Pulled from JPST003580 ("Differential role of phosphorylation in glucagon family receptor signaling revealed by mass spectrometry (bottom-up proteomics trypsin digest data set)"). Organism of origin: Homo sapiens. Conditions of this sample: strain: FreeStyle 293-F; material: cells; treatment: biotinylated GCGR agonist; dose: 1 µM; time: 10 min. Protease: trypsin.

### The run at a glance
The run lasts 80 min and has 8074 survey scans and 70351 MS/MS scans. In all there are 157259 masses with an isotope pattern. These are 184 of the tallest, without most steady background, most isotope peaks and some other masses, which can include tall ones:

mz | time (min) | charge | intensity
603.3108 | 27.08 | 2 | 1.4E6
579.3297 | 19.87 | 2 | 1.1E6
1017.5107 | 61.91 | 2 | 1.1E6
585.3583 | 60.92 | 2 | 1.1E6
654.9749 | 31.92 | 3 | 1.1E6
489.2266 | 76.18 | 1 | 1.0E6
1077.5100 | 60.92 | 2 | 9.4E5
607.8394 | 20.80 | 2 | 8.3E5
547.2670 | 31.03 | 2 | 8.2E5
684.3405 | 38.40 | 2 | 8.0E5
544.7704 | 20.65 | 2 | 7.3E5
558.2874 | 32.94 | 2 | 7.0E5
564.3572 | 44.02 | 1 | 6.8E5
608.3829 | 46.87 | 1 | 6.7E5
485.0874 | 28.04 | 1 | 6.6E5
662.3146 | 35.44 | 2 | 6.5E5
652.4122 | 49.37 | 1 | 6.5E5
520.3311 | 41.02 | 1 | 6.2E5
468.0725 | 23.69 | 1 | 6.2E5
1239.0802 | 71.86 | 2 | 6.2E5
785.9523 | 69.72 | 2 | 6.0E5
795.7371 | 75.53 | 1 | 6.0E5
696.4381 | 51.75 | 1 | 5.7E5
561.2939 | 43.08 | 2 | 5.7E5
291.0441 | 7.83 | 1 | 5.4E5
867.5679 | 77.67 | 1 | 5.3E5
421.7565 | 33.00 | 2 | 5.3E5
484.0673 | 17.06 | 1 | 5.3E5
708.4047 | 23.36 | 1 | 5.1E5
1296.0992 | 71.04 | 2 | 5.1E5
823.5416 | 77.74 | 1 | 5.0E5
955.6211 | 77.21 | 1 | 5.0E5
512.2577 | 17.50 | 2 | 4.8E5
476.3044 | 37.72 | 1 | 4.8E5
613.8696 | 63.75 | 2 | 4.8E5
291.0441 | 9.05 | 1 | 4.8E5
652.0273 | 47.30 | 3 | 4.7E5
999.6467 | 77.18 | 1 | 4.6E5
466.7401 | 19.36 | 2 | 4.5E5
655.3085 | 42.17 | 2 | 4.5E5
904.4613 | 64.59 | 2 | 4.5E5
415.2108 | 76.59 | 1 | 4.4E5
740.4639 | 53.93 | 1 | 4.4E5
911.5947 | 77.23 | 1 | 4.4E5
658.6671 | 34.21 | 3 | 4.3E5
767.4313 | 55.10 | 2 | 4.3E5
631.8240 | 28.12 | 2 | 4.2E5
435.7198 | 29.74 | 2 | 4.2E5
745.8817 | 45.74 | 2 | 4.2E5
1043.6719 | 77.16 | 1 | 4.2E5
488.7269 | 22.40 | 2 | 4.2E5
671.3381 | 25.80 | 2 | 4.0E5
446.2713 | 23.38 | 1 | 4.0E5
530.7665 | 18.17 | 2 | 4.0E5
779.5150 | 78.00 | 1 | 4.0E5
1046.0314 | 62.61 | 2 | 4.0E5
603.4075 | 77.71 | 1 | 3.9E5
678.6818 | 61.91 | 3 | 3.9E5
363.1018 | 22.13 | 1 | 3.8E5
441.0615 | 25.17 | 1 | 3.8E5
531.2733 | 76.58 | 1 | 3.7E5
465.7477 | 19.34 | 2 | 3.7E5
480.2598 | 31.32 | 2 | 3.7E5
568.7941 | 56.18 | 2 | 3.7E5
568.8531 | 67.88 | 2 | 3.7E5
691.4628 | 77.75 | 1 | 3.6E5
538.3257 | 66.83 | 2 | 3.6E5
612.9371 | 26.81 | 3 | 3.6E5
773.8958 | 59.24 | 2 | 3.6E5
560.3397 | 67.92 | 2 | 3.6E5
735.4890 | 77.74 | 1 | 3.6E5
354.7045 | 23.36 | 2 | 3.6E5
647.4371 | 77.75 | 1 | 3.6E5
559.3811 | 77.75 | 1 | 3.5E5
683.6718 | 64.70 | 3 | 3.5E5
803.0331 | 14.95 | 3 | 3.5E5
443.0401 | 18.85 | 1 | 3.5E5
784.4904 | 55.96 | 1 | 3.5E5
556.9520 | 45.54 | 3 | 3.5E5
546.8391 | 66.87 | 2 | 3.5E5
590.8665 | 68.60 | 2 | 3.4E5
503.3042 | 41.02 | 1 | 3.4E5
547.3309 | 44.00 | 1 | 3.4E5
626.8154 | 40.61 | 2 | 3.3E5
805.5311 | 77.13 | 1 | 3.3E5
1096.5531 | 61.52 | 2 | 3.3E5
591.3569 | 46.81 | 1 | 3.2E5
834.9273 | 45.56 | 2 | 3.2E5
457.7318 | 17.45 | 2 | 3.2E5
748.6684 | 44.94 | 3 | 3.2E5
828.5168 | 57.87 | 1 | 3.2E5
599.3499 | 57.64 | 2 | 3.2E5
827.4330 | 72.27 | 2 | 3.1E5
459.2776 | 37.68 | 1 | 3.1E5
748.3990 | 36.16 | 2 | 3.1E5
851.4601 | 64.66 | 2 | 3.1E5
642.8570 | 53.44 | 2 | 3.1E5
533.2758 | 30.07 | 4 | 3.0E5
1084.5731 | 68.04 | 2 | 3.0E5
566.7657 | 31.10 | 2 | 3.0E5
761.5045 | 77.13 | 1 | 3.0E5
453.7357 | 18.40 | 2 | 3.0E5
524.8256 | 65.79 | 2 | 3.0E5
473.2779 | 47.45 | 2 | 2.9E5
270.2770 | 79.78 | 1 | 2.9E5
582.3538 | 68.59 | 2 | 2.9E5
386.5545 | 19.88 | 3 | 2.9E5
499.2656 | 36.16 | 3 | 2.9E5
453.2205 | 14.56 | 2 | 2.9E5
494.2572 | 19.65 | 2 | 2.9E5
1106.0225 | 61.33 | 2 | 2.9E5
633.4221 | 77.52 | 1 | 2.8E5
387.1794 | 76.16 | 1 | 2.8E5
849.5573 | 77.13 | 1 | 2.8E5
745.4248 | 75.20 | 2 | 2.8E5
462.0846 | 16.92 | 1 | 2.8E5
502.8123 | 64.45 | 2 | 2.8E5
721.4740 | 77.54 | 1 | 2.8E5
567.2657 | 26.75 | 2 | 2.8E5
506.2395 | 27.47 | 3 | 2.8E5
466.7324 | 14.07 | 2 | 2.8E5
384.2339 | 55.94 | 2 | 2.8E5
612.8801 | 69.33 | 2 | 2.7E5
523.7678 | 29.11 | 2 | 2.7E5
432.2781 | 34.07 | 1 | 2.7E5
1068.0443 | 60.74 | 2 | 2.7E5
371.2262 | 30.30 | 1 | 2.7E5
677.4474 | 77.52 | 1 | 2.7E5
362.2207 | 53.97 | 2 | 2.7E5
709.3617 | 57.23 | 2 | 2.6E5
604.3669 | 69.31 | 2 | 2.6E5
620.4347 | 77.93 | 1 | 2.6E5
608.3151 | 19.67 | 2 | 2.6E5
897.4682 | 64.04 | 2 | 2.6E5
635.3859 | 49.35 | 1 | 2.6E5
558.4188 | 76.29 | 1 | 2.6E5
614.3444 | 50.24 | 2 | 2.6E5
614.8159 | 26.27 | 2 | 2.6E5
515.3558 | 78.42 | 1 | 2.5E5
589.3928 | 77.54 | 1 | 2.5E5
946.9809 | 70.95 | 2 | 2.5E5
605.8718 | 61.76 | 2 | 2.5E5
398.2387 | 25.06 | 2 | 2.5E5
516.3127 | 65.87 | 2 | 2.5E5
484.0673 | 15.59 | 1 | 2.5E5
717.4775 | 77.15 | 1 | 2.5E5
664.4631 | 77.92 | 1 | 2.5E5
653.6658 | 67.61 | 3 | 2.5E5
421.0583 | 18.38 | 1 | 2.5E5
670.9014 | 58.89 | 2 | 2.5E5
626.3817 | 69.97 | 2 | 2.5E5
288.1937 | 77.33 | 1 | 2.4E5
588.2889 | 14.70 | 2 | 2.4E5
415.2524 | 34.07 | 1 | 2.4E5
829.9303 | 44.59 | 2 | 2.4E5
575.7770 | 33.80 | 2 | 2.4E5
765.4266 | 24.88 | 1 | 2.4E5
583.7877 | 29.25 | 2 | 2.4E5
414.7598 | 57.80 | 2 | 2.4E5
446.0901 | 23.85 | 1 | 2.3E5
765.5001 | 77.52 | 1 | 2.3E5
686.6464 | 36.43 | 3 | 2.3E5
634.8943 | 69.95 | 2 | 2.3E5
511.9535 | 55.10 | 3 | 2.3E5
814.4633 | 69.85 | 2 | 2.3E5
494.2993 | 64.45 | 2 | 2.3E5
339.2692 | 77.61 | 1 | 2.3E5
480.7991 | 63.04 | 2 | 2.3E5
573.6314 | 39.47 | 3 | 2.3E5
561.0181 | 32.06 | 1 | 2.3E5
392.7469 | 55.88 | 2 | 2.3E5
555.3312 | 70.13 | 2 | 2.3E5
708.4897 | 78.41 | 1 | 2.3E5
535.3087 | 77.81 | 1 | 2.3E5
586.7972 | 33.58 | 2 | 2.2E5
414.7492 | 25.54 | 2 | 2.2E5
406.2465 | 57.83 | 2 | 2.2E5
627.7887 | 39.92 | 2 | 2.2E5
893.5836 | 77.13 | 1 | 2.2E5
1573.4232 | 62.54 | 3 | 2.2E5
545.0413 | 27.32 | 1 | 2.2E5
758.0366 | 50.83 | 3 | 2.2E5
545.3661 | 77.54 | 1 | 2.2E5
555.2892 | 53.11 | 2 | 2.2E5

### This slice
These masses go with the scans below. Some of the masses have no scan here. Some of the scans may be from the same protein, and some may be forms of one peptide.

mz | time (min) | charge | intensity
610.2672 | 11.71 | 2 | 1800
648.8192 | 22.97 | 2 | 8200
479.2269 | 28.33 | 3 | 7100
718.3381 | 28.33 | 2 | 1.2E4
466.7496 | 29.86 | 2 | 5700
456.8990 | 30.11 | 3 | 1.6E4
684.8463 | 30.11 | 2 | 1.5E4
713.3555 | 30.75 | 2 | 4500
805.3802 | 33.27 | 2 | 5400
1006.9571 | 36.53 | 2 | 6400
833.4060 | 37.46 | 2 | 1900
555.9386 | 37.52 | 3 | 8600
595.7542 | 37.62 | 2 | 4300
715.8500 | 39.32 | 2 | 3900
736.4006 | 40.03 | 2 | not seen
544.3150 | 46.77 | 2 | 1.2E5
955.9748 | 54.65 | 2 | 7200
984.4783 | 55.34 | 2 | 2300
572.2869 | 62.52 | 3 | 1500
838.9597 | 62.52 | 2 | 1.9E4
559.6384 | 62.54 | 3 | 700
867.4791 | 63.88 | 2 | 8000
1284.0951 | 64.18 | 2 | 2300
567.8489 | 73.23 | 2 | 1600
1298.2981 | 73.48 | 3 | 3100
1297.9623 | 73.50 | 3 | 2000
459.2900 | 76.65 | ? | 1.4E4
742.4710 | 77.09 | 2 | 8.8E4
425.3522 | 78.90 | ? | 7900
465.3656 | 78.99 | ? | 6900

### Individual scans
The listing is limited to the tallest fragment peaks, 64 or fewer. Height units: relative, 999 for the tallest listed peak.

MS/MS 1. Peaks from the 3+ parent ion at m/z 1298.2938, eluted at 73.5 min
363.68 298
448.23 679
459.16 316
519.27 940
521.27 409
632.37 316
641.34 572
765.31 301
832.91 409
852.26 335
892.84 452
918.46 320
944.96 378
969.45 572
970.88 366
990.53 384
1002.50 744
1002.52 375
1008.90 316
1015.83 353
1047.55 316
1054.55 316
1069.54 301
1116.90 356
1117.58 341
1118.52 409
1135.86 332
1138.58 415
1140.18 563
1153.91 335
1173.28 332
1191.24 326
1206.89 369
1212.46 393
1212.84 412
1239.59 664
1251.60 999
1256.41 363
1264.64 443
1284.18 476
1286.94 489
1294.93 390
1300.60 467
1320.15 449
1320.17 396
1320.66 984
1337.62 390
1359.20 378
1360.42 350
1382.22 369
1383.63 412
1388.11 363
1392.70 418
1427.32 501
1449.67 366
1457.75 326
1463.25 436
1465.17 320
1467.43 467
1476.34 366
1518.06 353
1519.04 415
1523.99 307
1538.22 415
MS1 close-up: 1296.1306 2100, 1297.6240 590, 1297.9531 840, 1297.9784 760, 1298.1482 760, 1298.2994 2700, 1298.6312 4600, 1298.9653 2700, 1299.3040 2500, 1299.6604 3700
Proposed peptides:
* VDDEILGFISEATPLGGIQAASTESC(cam)NQQLDLALC(cam)R(cit), very low
* VDDEILGFISEATPLGGIQAASTESC(cam)NQQLDLALC(cam)R as its M+1 isotope, very low
* VDDEILGFISEATPLGGIQAASTESC(cam)NQQ(deam)LDLALC(cam)R, very low
* VDDEILGFISEATPLGGIQAASTESC(cam)NQ(deam)QLDLALC(cam)R, very low
Protein: Lamina-associated polypeptide 2, isoform alpha (TMPO, P42166), if the peptide is right
Interpreted peaks, assuming the first:
| m/z | ion |
|---|---|
| 969.45 | y17(2+) |
| 1002.52 | b9 |
| 1117.58 | y9 |
| 1118.52 | y20(2+) |

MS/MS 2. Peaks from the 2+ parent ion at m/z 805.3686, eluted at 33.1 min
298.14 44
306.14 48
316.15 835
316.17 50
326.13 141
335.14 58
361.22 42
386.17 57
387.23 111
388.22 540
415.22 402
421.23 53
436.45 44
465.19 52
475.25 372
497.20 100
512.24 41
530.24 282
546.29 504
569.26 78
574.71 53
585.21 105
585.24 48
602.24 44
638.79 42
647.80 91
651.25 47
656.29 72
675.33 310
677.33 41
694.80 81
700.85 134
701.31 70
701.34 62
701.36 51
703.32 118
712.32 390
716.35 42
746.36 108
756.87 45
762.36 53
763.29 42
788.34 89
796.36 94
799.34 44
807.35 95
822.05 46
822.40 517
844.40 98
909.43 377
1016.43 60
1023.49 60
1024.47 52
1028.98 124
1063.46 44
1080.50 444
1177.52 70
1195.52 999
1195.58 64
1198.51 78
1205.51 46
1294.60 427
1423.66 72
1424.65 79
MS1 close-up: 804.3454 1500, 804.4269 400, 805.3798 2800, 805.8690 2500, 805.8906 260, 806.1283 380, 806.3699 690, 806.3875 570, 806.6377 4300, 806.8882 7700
Proposed peptides:
* SVEVDGNSFEASGPSK, high
Protein: Interleukin enhancer-binding factor 3 (ILF3, Q12906)
Interpreted peaks:
| m/z | ion |
|---|---|
| 298.14 | b3-H2O |
| 316.15 | b3 |
| 386.17 | int VDGN |
| 387.23 | a4 |
| 388.22 | y4 |
| 415.22 | b4 |
| 475.25 | y5 |
| 512.24 | y10(2+) |
| 530.24 | b5 |
| 546.29 | y6 |
| 569.26 | b6-H2O |
| 638.79 | y13-H2O(2+) |
| 647.80 | y13(2+) |
| 675.33 | y7 |
| 701.31 | b7 |
| 703.32 | y14-H2O(2+) |
| 712.32 | y14(2+) |
| 788.34 | b8 |
| 796.36 | precursor-H2O(2+) |
| 822.40 | y8 |
| 909.43 | y9 |
| 1023.49 | y10 |
| 1063.46 | y11-NH3 |
| 1080.50 | y11 |
| 1177.52 | y12-H2O |
| 1195.52 | y12 |
| 1294.60 | y13 |

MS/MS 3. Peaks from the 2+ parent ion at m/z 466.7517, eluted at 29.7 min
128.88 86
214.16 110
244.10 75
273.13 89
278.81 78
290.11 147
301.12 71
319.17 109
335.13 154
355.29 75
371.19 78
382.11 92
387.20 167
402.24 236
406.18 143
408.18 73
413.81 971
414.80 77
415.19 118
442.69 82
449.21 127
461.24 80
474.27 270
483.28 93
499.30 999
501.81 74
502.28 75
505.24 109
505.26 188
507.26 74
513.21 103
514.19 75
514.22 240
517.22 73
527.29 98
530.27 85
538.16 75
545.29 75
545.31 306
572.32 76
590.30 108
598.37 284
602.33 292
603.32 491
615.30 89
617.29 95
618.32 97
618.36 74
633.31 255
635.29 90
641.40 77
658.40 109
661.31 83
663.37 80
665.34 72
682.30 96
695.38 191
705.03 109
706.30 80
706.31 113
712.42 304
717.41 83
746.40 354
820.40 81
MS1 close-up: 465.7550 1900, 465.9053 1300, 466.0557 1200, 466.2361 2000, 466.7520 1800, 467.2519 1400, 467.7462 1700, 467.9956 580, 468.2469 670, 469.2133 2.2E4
Proposed peptides:
* SVLQVAC(cam)R, fairly high
Protein: Serine/threonine-protein kinase VRK3 (VRK3, Q8IV63)
Interpreted peaks:
| m/z | ion |
|---|---|
| 406.18 | y3 |
| 505.26 | y4 |
| 598.37 | b6 |
| 633.31 | y5 |
| 746.40 | y6 |

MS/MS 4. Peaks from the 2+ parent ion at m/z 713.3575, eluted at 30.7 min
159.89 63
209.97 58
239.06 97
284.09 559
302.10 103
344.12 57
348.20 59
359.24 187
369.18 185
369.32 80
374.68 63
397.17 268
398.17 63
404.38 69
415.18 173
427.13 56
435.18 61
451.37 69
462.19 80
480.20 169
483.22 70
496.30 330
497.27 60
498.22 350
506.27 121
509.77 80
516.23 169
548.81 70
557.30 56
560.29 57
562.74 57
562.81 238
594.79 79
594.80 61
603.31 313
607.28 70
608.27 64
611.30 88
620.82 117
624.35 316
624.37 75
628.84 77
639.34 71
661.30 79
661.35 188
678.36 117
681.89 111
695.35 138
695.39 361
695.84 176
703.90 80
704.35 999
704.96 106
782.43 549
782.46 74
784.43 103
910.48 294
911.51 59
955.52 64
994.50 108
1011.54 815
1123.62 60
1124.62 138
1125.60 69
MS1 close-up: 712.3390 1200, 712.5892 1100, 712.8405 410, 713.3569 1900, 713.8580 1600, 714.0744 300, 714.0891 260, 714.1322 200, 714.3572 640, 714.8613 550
Proposed peptides:
* (cam)-EDITQSAQHALR, low
* ED(cam)ITQSAQHALR, very low
* E(cam)DITQSAQHALR, very low
Protein: Interleukin enhancer-binding factor 3 (ILF3, Q12906), if the peptide is right
Interpreted peaks, assuming the first:
| m/z | ion |
|---|---|
| 284.09 | b2-H2O |
| 302.10 | b2 |
| 348.20 | y6(2+) |
| 359.24 | y3 |
| 397.17 | b3-H2O |
| 415.18 | b3 |
| 496.30 | y4 |
| 497.27 | y9-H2O(2+) |
| 498.22 | b4-H2O |
| 506.27 | y9(2+) |
| 516.23 | b4 |
| 562.81 | y10(2+) |
| 624.35 | y5 |
| 678.36 | y6-NH3 |
| 695.39 | y6 |
| 704.35 | precursor-H2O(2+) |
| 782.43 | y7 |
| 910.48 | y8 |
| 994.50 | y9-NH3 |
| 1011.54 | y9 |
| 1124.62 | y10 |

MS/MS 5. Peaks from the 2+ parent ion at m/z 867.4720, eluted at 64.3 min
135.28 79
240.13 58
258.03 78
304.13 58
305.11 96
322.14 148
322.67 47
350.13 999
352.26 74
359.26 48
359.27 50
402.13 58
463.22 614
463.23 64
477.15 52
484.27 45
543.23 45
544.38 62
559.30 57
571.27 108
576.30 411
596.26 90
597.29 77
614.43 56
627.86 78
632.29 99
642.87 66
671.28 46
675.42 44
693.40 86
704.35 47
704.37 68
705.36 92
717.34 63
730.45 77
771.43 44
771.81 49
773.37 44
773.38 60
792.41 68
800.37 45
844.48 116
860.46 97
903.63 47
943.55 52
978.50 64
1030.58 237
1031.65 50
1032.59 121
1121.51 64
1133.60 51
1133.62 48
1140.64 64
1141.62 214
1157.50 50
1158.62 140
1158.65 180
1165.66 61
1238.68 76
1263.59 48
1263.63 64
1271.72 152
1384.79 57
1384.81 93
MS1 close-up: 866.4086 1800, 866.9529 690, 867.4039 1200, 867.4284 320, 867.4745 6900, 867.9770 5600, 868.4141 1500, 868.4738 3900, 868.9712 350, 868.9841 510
Proposed peptides:
* (cam)-YEILQSVDDAAIVIK, medium
Protein: Interleukin enhancer-binding factor 3 (ILF3, Q12906), if the peptide is right
Interpreted peaks:
| m/z | ion |
|---|---|
| 322.14 | a2 |
| 350.13 | b2 |
| 359.26 | y3 |
| 463.22 | b3 |
| 576.30 | b4 |
| 614.43 | y6 |
| 627.86 | y12-NH3(2+) |
| 704.37 | b5 |
| 773.38 | b6-H2O |
| 844.48 | y8 |
| 943.55 | y9 |
| 1030.58 | y10 |
| 1140.64 | y11-H2O |
| 1141.62 | y11-NH3 |
| 1158.65 | y11 |
| 1271.72 | y12 |
| 1384.81 | y13 |

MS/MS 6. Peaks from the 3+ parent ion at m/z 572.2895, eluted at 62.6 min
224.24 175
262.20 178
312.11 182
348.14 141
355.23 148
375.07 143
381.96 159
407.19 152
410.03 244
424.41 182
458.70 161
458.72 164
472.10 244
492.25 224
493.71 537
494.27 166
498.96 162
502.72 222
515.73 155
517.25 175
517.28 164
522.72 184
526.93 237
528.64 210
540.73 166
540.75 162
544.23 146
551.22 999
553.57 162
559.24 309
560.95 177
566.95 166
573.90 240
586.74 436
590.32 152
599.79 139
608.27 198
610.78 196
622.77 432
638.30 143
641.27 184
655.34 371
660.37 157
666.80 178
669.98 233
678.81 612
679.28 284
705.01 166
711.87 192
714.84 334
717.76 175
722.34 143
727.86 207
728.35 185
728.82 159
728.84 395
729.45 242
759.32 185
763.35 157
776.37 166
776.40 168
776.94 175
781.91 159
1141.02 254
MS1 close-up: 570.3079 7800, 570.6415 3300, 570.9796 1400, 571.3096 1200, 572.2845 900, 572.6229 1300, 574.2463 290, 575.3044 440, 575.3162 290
Proposed peptides:
* YEILQSVDDAAIVIK + a calcium ion in place of two protons (+37.947 Da) (site open), low
Protein: Interleukin enhancer-binding factor 3 (ILF3, Q12906), if the peptide is right
Interpreted peaks:
| m/z | ion |
|---|---|
| 655.34 | y12(2+) |
| 711.87 | y13(2+) |
| 729.45 | y7 |
| 776.40 | y14(2+) |

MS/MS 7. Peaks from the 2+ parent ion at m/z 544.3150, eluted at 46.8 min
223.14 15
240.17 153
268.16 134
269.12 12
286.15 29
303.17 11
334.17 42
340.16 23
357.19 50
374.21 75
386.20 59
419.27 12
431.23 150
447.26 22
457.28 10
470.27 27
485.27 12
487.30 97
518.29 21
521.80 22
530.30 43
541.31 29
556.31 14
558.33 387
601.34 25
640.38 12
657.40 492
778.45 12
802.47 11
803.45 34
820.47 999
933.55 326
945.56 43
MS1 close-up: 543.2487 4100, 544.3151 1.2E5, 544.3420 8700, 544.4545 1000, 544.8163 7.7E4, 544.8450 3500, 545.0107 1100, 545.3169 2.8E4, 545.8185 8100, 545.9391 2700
Proposed peptides:
* (cam)-SGLSKAPSRK, very low
Protein: Keratin, type II cytoskeletal 80 (KRT80, Q6KB66) (or a close relative), a common contaminant, if the peptide is right
Interpreted peaks:
| m/z | ion |
|---|---|
| 470.27 | y4-NH3 |
| 487.30 | y4 |
| 530.30 | b5 |
| 541.31 | y5-NH3 |
| 558.33 | y5 |
| 601.34 | b6 |

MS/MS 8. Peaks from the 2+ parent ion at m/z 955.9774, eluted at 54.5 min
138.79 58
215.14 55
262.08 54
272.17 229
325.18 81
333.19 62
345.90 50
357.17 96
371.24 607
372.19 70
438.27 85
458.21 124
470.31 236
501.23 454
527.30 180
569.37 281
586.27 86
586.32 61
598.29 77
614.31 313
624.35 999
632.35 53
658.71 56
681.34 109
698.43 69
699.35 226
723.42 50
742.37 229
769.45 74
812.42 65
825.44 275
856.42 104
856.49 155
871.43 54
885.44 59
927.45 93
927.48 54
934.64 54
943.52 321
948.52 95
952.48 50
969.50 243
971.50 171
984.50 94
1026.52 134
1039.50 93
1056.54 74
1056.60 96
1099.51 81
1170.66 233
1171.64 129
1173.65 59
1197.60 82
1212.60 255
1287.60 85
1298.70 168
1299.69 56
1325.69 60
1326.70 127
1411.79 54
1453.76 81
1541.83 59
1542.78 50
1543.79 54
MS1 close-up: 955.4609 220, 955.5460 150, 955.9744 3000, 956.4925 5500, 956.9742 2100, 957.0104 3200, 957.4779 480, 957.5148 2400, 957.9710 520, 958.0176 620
Proposed peptides:
* TC(cam)PVQLWVDSTPPPGTR, high
Protein: Cellular tumor antigen p53 (TP53, P04637)
Interpreted peaks:
| m/z | ion |
|---|---|
| 262.08 | b2 |
| 333.19 | y3 |
| 438.27 | int PVQL |
| 458.21 | b4 |
| 527.30 | y5 |
| 586.27 | b5 |
| 598.29 | y11-NH3(2+) |
| 624.35 | y6 |
| 681.34 | b6-H2O |
| 699.35 | b6 |
| 812.42 | y8 |
| 825.44 | y15(2+) |
| 885.44 | b7 |
| 927.45 | y9 |
| 984.50 | b8 |
| 1026.52 | y10 |
| 1099.51 | b9 |
| 1212.60 | y11 |
| 1287.60 | b11 |
| 1325.69 | y12 |
| 1453.76 | y13 |

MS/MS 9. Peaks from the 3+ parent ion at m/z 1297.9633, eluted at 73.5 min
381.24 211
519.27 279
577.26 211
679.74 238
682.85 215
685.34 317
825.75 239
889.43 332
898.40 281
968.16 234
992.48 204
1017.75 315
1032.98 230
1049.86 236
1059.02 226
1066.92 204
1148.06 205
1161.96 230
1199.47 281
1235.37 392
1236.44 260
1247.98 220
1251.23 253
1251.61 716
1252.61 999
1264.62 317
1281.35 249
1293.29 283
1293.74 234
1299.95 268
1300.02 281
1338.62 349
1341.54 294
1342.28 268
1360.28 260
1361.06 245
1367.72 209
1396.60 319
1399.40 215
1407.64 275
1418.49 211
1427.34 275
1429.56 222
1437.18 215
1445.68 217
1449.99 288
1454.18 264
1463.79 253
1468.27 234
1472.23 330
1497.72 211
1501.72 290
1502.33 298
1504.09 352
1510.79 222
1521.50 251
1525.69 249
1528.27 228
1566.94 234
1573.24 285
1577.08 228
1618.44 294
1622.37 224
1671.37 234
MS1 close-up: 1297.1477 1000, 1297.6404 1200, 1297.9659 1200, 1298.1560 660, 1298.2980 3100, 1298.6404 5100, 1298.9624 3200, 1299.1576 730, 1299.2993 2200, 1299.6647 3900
Proposed peptides:
* VDDEILGFISEATPLGGIQAASTESC(cam)NQQLDLALC(cam)R, low
Protein: Lamina-associated polypeptide 2, isoform alpha (TMPO, P42166), if the peptide is right
Interpreted peaks:
| m/z | ion |
|---|---|
| 519.27 | y4 |
| 685.34 | b6 |
| 889.43 | b8 |
| 1032.98 | y18(2+) |
| 1251.61 | y23(2+) |
| 1437.18 | y27-NH3(2+) |
| 1445.68 | y27(2+) |

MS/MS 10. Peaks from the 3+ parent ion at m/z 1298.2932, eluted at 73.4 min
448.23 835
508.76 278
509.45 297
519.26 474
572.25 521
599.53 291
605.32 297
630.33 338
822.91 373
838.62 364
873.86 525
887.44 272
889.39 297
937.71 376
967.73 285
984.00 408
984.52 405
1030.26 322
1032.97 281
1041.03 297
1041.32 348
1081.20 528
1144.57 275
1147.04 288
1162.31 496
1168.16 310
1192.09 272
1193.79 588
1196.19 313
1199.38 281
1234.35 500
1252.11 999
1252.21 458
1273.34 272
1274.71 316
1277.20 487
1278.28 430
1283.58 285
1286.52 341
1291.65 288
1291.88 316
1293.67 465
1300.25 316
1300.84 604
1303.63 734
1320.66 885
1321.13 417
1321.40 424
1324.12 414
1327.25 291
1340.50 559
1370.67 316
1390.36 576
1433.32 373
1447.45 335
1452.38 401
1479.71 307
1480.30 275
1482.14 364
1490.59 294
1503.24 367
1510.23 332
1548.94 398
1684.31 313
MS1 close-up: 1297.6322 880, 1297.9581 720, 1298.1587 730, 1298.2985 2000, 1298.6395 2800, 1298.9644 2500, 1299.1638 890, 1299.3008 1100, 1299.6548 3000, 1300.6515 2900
Proposed peptides:
* VDDEILGFISEATPLGGIQAASTESC(cam)NQQLDLALC(cam)R as its M+1 isotope, very low
* VDDEILGFISEATPLGGIQAASTESC(cam)N(deam)QQLDLALC(cam)R, very low
* RPGAGPPKAESGQEPASRGQGQSQGQSQGPGSGDTYRPK, very low
Protein: Lamina-associated polypeptide 2, isoform alpha (TMPO, P42166), if the peptide is right
Interpreted peaks, assuming the first:
| m/z | ion |
|---|---|
| 448.23 | y3 |
| 519.26 | y4 |
| 572.25 | b5 |
| 889.39 | y15-NH3(2+) |
| 984.52 | b9-H2O |
| 1032.97 | y18(2+) |

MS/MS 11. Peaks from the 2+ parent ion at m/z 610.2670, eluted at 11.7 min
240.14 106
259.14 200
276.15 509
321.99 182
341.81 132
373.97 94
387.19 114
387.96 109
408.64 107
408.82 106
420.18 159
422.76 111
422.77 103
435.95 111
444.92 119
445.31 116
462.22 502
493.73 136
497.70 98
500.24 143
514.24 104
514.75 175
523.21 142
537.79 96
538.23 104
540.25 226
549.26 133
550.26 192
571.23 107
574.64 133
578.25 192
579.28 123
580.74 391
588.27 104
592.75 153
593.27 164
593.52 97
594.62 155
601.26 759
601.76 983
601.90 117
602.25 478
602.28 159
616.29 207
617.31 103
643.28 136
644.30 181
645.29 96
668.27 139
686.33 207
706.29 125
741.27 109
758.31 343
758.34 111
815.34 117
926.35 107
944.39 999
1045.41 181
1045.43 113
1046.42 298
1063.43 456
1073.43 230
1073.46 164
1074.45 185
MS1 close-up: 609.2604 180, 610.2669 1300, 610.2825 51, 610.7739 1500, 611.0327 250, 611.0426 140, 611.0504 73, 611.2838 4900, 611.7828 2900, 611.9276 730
Proposed peptides:
* RPMEEDGEEK, high
Protein: Interleukin enhancer-binding factor 3 (ILF3, Q12906)
Interpreted peaks:
| m/z | ion |
|---|---|
| 276.15 | y2 |
| 387.19 | y3-H2O |
| 462.22 | y4 |
| 514.24 | b4 |
| 523.21 | y9-H2O(2+) |
| 601.26 | precursor-H2O(2+) |
| 601.76 | precursor-NH3(2+) |
| 643.28 | b5 |
| 706.29 | y6 |
| 758.31 | b6 |
| 815.34 | b7 |
| 926.35 | b8-H2O |
| 944.39 | b8 |
| 1045.41 | y9-H2O |
| 1063.43 | y9 |
| 1073.43 | b9 |

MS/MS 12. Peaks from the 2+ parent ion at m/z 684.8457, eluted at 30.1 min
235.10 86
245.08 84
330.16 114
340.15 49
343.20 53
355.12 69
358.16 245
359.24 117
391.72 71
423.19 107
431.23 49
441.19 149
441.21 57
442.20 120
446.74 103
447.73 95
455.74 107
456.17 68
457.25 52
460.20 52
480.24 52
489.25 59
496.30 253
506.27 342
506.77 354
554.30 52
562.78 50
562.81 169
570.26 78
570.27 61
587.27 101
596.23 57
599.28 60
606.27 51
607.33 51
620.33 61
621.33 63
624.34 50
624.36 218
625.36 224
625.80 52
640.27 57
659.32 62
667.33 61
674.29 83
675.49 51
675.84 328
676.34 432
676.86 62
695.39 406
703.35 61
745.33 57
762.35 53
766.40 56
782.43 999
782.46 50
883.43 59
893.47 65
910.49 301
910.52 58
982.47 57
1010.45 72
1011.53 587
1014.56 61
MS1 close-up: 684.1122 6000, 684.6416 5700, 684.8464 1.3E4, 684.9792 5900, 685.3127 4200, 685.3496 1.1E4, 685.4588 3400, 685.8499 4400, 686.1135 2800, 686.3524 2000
Proposed peptides:
* EDITQSAQHALR, high
Protein: Interleukin enhancer-binding factor 3 (ILF3, Q12906)
Interpreted peaks:
| m/z | ion |
|---|---|
| 245.08 | b2 |
| 330.16 | a3 |
| 340.15 | b3-H2O |
| 343.20 | int ITQ |
| 358.16 | b3 |
| 359.24 | y3 |
| 391.72 | y7(2+) |
| 441.19 | b4-H2O |
| 446.74 | y8-H2O(2+) |
| 496.30 | y4 |
| 506.27 | y9(2+) |
| 506.77 | y9(2+) iso1 |
| 554.30 | y10-NH3(2+) |
| 562.81 | y10(2+) |
| 587.27 | b5 |
| 607.33 | y5-NH3 |
| 620.33 | y11(2+) |
| 624.36 | y5 |
| 674.29 | b6 |
| 675.84 | precursor-H2O(2+) |
| 676.34 | precursor-NH3(2+) |
| 695.39 | y6 |
| 745.33 | b7 |
| 782.43 | y7 |
| 893.47 | y8-NH3 |
| 910.49 | y8 |
| 1010.45 | b9 |
| 1011.53 | y9 |

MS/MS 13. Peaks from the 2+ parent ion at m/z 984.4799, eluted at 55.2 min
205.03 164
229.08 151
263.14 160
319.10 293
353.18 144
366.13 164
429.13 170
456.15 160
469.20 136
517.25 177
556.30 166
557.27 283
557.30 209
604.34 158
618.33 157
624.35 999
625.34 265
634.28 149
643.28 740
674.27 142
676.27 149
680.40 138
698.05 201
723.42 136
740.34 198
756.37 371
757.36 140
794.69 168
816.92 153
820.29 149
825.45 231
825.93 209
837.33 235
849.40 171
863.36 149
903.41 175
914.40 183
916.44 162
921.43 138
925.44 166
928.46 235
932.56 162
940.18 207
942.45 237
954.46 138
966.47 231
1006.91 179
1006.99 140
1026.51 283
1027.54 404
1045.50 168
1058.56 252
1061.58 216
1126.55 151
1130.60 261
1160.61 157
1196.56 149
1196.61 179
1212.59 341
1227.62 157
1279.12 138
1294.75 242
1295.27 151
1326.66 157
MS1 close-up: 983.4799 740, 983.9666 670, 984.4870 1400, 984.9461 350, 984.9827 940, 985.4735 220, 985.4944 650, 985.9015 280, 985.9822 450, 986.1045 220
Proposed peptides:
* (cam)-TC(cam)PVQLWVDSTPPPGTR, very low
Protein: Cellular tumor antigen p53 (TP53, P04637), if the peptide is right
Interpreted peaks:
| m/z | ion |
|---|---|
| 319.10 | b2 |
| 353.18 | int PPGT |
| 624.35 | y6 |
| 643.28 | b5 |
| 723.42 | int PVQLWV |
| 756.37 | b6 |
| 816.92 | y15-NH3(2+) |
| 825.45 | y15(2+) |
| 925.44 | b7-NH3 |
| 942.45 | b7 |
| 1026.51 | y10 |
| 1212.59 | y11 |

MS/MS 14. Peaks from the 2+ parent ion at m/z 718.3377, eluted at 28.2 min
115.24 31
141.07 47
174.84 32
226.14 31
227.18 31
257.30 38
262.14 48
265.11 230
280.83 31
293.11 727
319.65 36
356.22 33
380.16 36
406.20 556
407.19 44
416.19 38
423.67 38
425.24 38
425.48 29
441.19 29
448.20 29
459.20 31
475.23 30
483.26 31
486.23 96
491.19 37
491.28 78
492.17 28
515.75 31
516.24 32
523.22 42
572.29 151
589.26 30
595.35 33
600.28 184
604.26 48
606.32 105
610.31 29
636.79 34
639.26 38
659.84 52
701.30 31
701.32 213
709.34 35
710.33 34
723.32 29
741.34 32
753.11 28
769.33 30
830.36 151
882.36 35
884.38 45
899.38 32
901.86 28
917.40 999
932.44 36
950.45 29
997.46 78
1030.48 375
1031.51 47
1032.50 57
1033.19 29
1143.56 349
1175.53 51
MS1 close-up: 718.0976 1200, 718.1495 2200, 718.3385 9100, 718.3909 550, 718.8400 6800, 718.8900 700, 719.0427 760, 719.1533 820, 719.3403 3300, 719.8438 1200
Proposed peptides:
* YELISETGGSHDK, high
Protein: Interleukin enhancer-binding factor 3 (ILF3, Q12906) (or a close relative)
Interpreted peaks:
| m/z | ion |
|---|---|
| 227.18 | int LI |
| 262.14 | y2 |
| 265.11 | a2 |
| 293.11 | b2 |
| 356.22 | int ELI |
| 406.20 | b3 |
| 459.20 | y9(2+) |
| 486.23 | y4 |
| 515.75 | y10(2+) |
| 572.29 | y11(2+) |
| 600.28 | y6 |
| 606.32 | b5 |
| 701.32 | y7 |
| 709.34 | precursor-H2O(2+) |
| 830.36 | y8 |
| 899.38 | y9-H2O |
| 917.40 | y9 |
| 932.44 | b9-H2O |
| 950.45 | b9 |
| 1030.48 | y10 |
| 1143.56 | y11 |

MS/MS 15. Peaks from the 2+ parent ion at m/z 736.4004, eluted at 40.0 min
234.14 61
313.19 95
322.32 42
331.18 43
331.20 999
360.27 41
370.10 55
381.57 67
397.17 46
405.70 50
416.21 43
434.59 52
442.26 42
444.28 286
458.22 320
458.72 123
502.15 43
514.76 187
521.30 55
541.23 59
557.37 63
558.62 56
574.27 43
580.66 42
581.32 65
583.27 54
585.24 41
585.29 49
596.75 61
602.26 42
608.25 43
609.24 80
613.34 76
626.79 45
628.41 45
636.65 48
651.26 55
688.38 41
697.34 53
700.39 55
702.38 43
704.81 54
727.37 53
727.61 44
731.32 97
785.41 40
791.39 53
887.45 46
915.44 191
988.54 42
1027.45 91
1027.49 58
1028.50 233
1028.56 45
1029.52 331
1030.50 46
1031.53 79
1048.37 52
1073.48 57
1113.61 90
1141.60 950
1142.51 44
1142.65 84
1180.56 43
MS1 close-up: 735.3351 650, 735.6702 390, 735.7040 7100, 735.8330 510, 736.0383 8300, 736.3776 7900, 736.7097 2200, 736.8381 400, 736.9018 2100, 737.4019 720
Proposed peptides:
* (cam)-RVC(cam)EEIAIIPSK, low
* RVC(cam)E(cam)EIAIIPSK, very low
Protein: Small ribosomal subunit protein eS17 (RPS17, P08708), if the peptide is right
Interpreted peaks, assuming the first:
| m/z | ion |
|---|---|
| 234.14 | y2 |
| 313.19 | y3-H2O |
| 331.20 | y3 |
| 444.28 | y4 |
| 458.22 | b7(2+) |
| 514.76 | b8(2+) |
| 557.37 | y5 |
| 574.27 | a4 |
| 585.24 | b4-NH3 |
| 602.26 | b4 |
| 628.41 | y6 |
| 731.32 | b5 |
| 915.44 | b7 |
| 1028.50 | b8 |
| 1113.61 | a9 |
| 1141.60 | b9 |

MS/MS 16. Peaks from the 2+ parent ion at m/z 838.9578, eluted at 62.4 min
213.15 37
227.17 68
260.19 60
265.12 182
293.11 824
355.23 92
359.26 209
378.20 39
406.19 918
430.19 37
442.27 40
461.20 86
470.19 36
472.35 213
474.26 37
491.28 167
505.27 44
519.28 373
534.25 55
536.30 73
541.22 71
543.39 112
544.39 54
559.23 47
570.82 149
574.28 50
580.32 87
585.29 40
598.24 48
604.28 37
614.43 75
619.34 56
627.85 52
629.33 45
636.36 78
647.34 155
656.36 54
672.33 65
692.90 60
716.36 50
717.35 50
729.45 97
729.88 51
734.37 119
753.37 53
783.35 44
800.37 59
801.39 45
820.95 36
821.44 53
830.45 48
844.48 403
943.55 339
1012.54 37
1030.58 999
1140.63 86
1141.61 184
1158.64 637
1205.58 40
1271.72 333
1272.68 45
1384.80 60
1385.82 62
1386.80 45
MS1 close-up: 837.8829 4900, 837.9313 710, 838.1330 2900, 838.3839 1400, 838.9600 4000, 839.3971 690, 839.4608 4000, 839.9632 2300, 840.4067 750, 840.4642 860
Proposed peptides:
* YEILQSVDDAAIVIK, high
Protein: Interleukin enhancer-binding factor 3 (ILF3, Q12906)
Interpreted peaks:
| m/z | ion |
|---|---|
| 260.19 | y2 |
| 265.12 | a2 |
| 293.11 | b2 |
| 355.23 | int ILQ |
| 359.26 | y3 |
| 378.20 | a3 |
| 406.19 | b3 |
| 430.19 | int QSVD |
| 442.27 | int ILQS |
| 472.35 | y4 |
| 491.28 | a4 |
| 519.28 | b4 |
| 543.39 | y5 |
| 570.82 | y11-H2O(2+) |
| 614.43 | y6 |
| 619.34 | a5 |
| 627.85 | y12-NH3(2+) |
| 629.33 | b5-H2O |
| 636.36 | y12(2+) |
| 647.34 | b5 |
| 692.90 | y13(2+) |
| 716.36 | b6-H2O |
| 717.35 | b6-NH3 |
| 729.45 | y7 |
| 734.37 | b6 |
| 830.45 | precursor-NH3(2+) |
| 844.48 | y8 |
| 943.55 | y9 |
| 1030.58 | y10 |
| 1140.63 | y11-H2O |
| 1141.61 | y11-NH3 |
| 1158.64 | y11 |
| 1205.58 | b11 |
| 1271.72 | y12 |
| 1384.80 | y13 |

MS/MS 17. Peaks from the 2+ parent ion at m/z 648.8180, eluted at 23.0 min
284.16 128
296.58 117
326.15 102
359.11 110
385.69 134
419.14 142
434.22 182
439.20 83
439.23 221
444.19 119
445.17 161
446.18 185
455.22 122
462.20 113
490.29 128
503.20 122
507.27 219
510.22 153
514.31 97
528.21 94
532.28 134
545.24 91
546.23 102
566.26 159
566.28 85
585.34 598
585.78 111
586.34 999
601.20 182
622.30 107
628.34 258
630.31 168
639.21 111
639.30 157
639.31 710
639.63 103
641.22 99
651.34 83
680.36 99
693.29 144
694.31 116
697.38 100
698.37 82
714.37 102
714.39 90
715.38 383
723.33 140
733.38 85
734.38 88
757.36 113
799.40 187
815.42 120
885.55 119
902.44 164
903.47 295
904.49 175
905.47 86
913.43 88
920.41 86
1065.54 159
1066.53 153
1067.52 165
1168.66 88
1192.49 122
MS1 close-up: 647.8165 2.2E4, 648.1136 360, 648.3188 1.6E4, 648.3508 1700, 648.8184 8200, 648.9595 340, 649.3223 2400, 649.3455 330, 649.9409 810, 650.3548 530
Proposed peptides: unassigned

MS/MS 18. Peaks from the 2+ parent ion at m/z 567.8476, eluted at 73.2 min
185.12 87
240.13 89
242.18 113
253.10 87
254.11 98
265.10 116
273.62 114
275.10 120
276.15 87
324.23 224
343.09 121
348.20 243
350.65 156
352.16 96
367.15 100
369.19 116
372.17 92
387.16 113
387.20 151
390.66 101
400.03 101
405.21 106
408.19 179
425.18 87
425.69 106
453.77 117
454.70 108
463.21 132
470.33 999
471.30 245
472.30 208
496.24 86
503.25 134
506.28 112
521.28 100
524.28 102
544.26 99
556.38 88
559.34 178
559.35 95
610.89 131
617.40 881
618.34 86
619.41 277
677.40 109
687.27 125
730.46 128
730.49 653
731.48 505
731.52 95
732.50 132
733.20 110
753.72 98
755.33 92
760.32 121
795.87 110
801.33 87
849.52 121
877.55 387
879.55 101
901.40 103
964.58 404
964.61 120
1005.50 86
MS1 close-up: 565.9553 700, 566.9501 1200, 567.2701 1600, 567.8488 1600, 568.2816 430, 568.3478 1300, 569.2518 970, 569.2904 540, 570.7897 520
Proposed peptides:
* GLSFLFPLLK, high
Protein: Eukaryotic translation initiation factor 4 gamma 2 (EIF4G2, P78344)
Interpreted peaks:
| m/z | ion |
|---|---|
| 240.13 | b3-H2O |
| 242.18 | y2-H2O |
| 324.23 | int PLL |
| 387.20 | b4-H2O |
| 405.21 | b4 |
| 470.33 | y4 |
| 559.34 | precursor-NH3(2+) |
| 617.40 | y5 |
| 877.55 | y7 |
| 964.58 | y8 |

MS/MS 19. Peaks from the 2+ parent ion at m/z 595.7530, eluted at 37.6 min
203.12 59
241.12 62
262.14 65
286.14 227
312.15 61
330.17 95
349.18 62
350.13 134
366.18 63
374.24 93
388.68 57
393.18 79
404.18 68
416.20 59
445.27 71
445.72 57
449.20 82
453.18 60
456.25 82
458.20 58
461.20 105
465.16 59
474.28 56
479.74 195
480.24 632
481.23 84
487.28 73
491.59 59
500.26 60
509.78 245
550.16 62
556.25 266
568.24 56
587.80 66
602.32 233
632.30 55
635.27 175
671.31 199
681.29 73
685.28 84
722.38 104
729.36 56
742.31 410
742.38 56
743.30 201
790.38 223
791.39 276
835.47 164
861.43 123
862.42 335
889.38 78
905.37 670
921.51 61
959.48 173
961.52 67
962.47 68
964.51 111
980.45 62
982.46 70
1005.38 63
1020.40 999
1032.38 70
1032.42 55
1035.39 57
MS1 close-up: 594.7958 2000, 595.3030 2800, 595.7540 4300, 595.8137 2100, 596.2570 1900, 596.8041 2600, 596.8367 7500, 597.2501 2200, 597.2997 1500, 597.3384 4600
Proposed peptides:
* (cam)-IDYGEYMDK, fairly high
Protein: Single-stranded DNA-binding protein, mitochondrial (SSBP1, Q04837)
Interpreted peaks:
| m/z | ion |
|---|---|
| 262.14 | y2 |
| 286.14 | b2 |
| 350.13 | int YGE |
| 393.18 | y3 |
| 449.20 | b3 |
| 453.18 | y7(2+) |
| 465.16 | int DYGE |
| 556.25 | y4 |
| 635.27 | b5 |
| 685.28 | y5 |
| 742.31 | y6 |
| 905.37 | y7 |
| 1020.40 | y8 |

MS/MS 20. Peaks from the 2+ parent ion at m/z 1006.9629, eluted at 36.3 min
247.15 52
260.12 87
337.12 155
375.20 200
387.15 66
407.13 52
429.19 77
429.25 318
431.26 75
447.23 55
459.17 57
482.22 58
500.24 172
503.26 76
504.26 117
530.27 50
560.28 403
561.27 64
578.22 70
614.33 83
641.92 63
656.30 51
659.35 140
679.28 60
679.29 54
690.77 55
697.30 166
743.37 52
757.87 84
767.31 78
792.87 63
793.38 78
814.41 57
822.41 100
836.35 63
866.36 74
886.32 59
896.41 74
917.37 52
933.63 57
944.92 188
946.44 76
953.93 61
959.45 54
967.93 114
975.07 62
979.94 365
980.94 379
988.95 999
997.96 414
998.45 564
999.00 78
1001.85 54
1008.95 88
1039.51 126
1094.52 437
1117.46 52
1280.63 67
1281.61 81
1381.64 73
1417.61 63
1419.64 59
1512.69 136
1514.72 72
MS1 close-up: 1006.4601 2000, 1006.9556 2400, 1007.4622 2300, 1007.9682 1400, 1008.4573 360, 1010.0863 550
Proposed peptides:
* LAEDAPN(deam)FDGPAAEGQPGQK, low
* LAEDAPNFDGPAAEGQPGQK as its M+1 isotope, very low
Protein: Eukaryotic translation initiation factor 4 gamma 2 (EIF4G2, P78344), if the peptide is right
Interpreted peaks, assuming the first:
| m/z | ion |
|---|---|
| 429.19 | b4 |
| 429.25 | y4 |
| 482.22 | b5-H2O |
| 500.24 | b5 |
| 614.33 | y6 |
| 743.37 | y7 |
| 792.87 | y16(2+) |
| 814.41 | y8 |
| 997.96 | precursor-H2O(2+) |
| 998.45 | precursor-NH3(2+) |
| 1039.51 | y11 |

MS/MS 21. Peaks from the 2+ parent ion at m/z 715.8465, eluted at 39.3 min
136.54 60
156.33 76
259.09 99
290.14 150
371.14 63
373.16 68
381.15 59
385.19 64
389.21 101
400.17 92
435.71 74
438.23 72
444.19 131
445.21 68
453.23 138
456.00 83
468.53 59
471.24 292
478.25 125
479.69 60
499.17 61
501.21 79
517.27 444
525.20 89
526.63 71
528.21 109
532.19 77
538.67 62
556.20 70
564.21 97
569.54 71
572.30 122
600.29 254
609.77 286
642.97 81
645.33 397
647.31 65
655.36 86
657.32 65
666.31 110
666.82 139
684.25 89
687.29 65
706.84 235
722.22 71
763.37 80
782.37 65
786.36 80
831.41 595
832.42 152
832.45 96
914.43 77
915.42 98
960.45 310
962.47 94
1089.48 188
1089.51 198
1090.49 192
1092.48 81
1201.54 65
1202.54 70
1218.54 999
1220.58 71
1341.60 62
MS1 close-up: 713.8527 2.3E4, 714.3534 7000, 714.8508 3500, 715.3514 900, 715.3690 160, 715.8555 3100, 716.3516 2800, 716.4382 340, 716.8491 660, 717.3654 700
Proposed peptides:
* VIEEEWQQVDR, high
Protein: Lamina-associated polypeptide 2, isoform alpha (TMPO, P42166)
Interpreted peaks:
| m/z | ion |
|---|---|
| 259.09 | int EE |
| 290.14 | y2 |
| 389.21 | y3 |
| 444.19 | int EWQ |
| 453.23 | b4-H2O |
| 471.24 | b4 |
| 517.27 | y4 |
| 600.29 | b5 |
| 609.77 | y9(2+) |
| 645.33 | y5 |
| 657.32 | y10-H2O(2+) |
| 666.31 | y10(2+) |
| 706.84 | precursor-H2O(2+) |
| 786.36 | b6 |
| 831.41 | y6 |
| 914.43 | b7 |
| 960.45 | y7 |
| 1089.51 | y8 |
| 1218.54 | y9 |

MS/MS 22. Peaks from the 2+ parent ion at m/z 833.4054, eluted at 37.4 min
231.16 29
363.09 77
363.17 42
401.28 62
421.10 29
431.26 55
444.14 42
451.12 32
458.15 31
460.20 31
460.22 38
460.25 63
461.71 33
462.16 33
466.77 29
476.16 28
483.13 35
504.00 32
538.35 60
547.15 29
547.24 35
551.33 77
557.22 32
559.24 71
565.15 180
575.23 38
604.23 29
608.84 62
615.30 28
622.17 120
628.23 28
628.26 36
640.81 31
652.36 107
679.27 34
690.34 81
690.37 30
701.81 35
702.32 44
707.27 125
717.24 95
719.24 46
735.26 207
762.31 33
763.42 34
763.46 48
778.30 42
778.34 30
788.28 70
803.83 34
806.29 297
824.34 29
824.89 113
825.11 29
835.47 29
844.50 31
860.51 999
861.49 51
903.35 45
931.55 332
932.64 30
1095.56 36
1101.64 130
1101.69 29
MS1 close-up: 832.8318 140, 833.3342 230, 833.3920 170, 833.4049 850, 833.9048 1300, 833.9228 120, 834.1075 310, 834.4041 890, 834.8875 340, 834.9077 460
Proposed peptides:
* C(cam)SDSDGLAPPQHLIR, high
Protein: Cellular tumor antigen p53 (TP53, P04637)
Interpreted peaks:
| m/z | ion |
|---|---|
| 363.09 | b3 |
| 401.28 | y3 |
| 538.35 | y4 |
| 547.15 | b5-H2O |
| 551.33 | y10(2+) |
| 565.15 | b5 |
| 608.84 | y11(2+) |
| 622.17 | b6 |
| 652.36 | y12(2+) |
| 707.27 | a7 |
| 717.24 | b7-H2O |
| 735.26 | b7 |
| 763.46 | y6 |
| 778.30 | a8 |
| 788.28 | b8-H2O |
| 806.29 | b8 |
| 824.89 | precursor-NH3(2+) |
| 860.51 | y7 |
| 903.35 | b9 |
| 931.55 | y8 |
| 1101.64 | y10 |

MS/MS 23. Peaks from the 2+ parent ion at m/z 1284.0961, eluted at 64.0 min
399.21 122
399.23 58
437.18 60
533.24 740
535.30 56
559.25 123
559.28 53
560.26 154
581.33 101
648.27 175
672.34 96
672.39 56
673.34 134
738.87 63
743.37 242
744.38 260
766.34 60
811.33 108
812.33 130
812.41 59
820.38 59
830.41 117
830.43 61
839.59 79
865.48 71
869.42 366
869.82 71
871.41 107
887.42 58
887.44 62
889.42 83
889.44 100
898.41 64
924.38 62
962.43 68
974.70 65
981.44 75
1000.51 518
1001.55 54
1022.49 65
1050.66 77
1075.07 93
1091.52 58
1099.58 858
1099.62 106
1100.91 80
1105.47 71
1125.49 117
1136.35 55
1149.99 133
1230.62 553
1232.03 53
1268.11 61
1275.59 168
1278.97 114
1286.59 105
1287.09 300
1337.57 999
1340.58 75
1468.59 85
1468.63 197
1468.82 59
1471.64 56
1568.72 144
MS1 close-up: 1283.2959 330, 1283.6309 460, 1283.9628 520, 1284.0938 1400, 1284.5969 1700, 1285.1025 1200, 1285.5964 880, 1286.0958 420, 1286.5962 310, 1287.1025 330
Proposed peptides:
* (cam)-VLEC(cam)LASGIVMPDGSGIYDPC(cam)EK, medium
Protein: Interleukin enhancer-binding factor 3 (ILF3, Q12906), if the peptide is right
Interpreted peaks:
| m/z | ion |
|---|---|
| 533.24 | y4 |
| 559.25 | b4 |
| 648.27 | y5 |
| 672.34 | b5 |
| 743.37 | b6 |
| 811.33 | y6 |
| 812.41 | b7-H2O |
| 830.41 | b7 |
| 869.42 | b8-H2O |
| 887.42 | b8 |
| 981.44 | y8 |
| 1000.51 | b9 |
| 1099.58 | b10 |
| 1125.49 | y10 |
| 1230.62 | b11 |
| 1275.59 | precursor-NH3(2+) |
| 1337.57 | y12 |
| 1468.59 | y13 |
| 1568.72 | b15-H2O |

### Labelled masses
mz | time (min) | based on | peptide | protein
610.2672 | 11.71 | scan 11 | RPMEEDGEEK | ILF3
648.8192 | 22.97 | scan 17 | no label | -
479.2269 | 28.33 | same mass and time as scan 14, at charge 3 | YELISETGGSHDK | ILF3 (or a close relative)
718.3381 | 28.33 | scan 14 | YELISETGGSHDK | ILF3 (or a close relative)
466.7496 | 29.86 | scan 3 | SVLQVAC(cam)R | VRK3
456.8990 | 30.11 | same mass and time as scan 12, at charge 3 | EDITQSAQHALR | ILF3
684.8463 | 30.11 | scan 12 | EDITQSAQHALR | ILF3
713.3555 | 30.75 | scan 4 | (cam)-EDITQSAQHALR (uncertain) | ILF3, if the peptide is right
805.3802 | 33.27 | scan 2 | SVEVDGNSFEASGPSK | ILF3
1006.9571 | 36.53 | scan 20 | LAEDAPN(deam)FDGPAAEGQPGQK (only a guess) | EIF4G2, if the peptide is right
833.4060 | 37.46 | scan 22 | C(cam)SDSDGLAPPQHLIR | TP53
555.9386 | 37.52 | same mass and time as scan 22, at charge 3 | C(cam)SDSDGLAPPQHLIR | TP53
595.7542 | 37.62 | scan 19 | (cam)-IDYGEYMDK | SSBP1
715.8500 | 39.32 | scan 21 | VIEEEWQQVDR | TMPO
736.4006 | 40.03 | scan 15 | (cam)-RVC(cam)EEIAIIPSK (uncertain) | RPS17, if the peptide is right
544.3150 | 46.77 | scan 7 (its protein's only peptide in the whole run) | (cam)-SGLSKAPSRK (only a guess) | KRT80 (or a close relative), a contaminant, if the peptide is right (rests on one peptide)
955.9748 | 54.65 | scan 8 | TC(cam)PVQLWVDSTPPPGTR | TP53
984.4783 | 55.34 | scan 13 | (cam)-TC(cam)PVQLWVDSTPPPGTR (only a guess) | TP53, if the peptide is right
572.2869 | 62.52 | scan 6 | YEILQSVDDAAIVIK + a calcium ion in place of two protons (+37.947 Da) (site open) (only a guess) | ILF3, if the peptide is right
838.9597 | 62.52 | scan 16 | YEILQSVDDAAIVIK | ILF3
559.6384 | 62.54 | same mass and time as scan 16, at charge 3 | YEILQSVDDAAIVIK | ILF3
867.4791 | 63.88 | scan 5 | (cam)-YEILQSVDDAAIVIK (uncertain) | ILF3, if the peptide is right
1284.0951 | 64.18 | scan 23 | (cam)-VLEC(cam)LASGIVMPDGSGIYDPC(cam)EK (uncertain) | ILF3, if the peptide is right
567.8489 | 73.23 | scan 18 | GLSFLFPLLK | EIF4G2
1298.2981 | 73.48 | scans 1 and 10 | VDDEILGFISEATPLGGIQAASTESC(cam)NQQLDLALC(cam)R as its M+1 isotope (only a guess) | TMPO, if the peptide is right
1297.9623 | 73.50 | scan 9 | VDDEILGFISEATPLGGIQAASTESC(cam)NQQLDLALC(cam)R (uncertain) | TMPO, if the peptide is right
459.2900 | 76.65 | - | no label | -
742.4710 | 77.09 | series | likely an ethoxylated polymer, in a series 44.026 Da apart in neutral mass | -
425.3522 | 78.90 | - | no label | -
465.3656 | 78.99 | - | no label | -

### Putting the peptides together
- Scans 2, 11, 12, 14 and 16: 5 peptides of Interleukin enhancer-binding factor 3 (ILF3, Q12906). These scans cover residues 144-158, 312-323, 372-381, 435-450 and 541-553 of its 894 residues. 1 of the peptides could also come from a close relative. Scans 4, 5, 6 and 23 may belong here too.
- Scans 8 and 22: 2 peptides of Cellular tumor antigen p53 (TP53, P04637). These scans cover residues 140-156 and 182-196 of its 393 residues. Scan 13 may belong here too.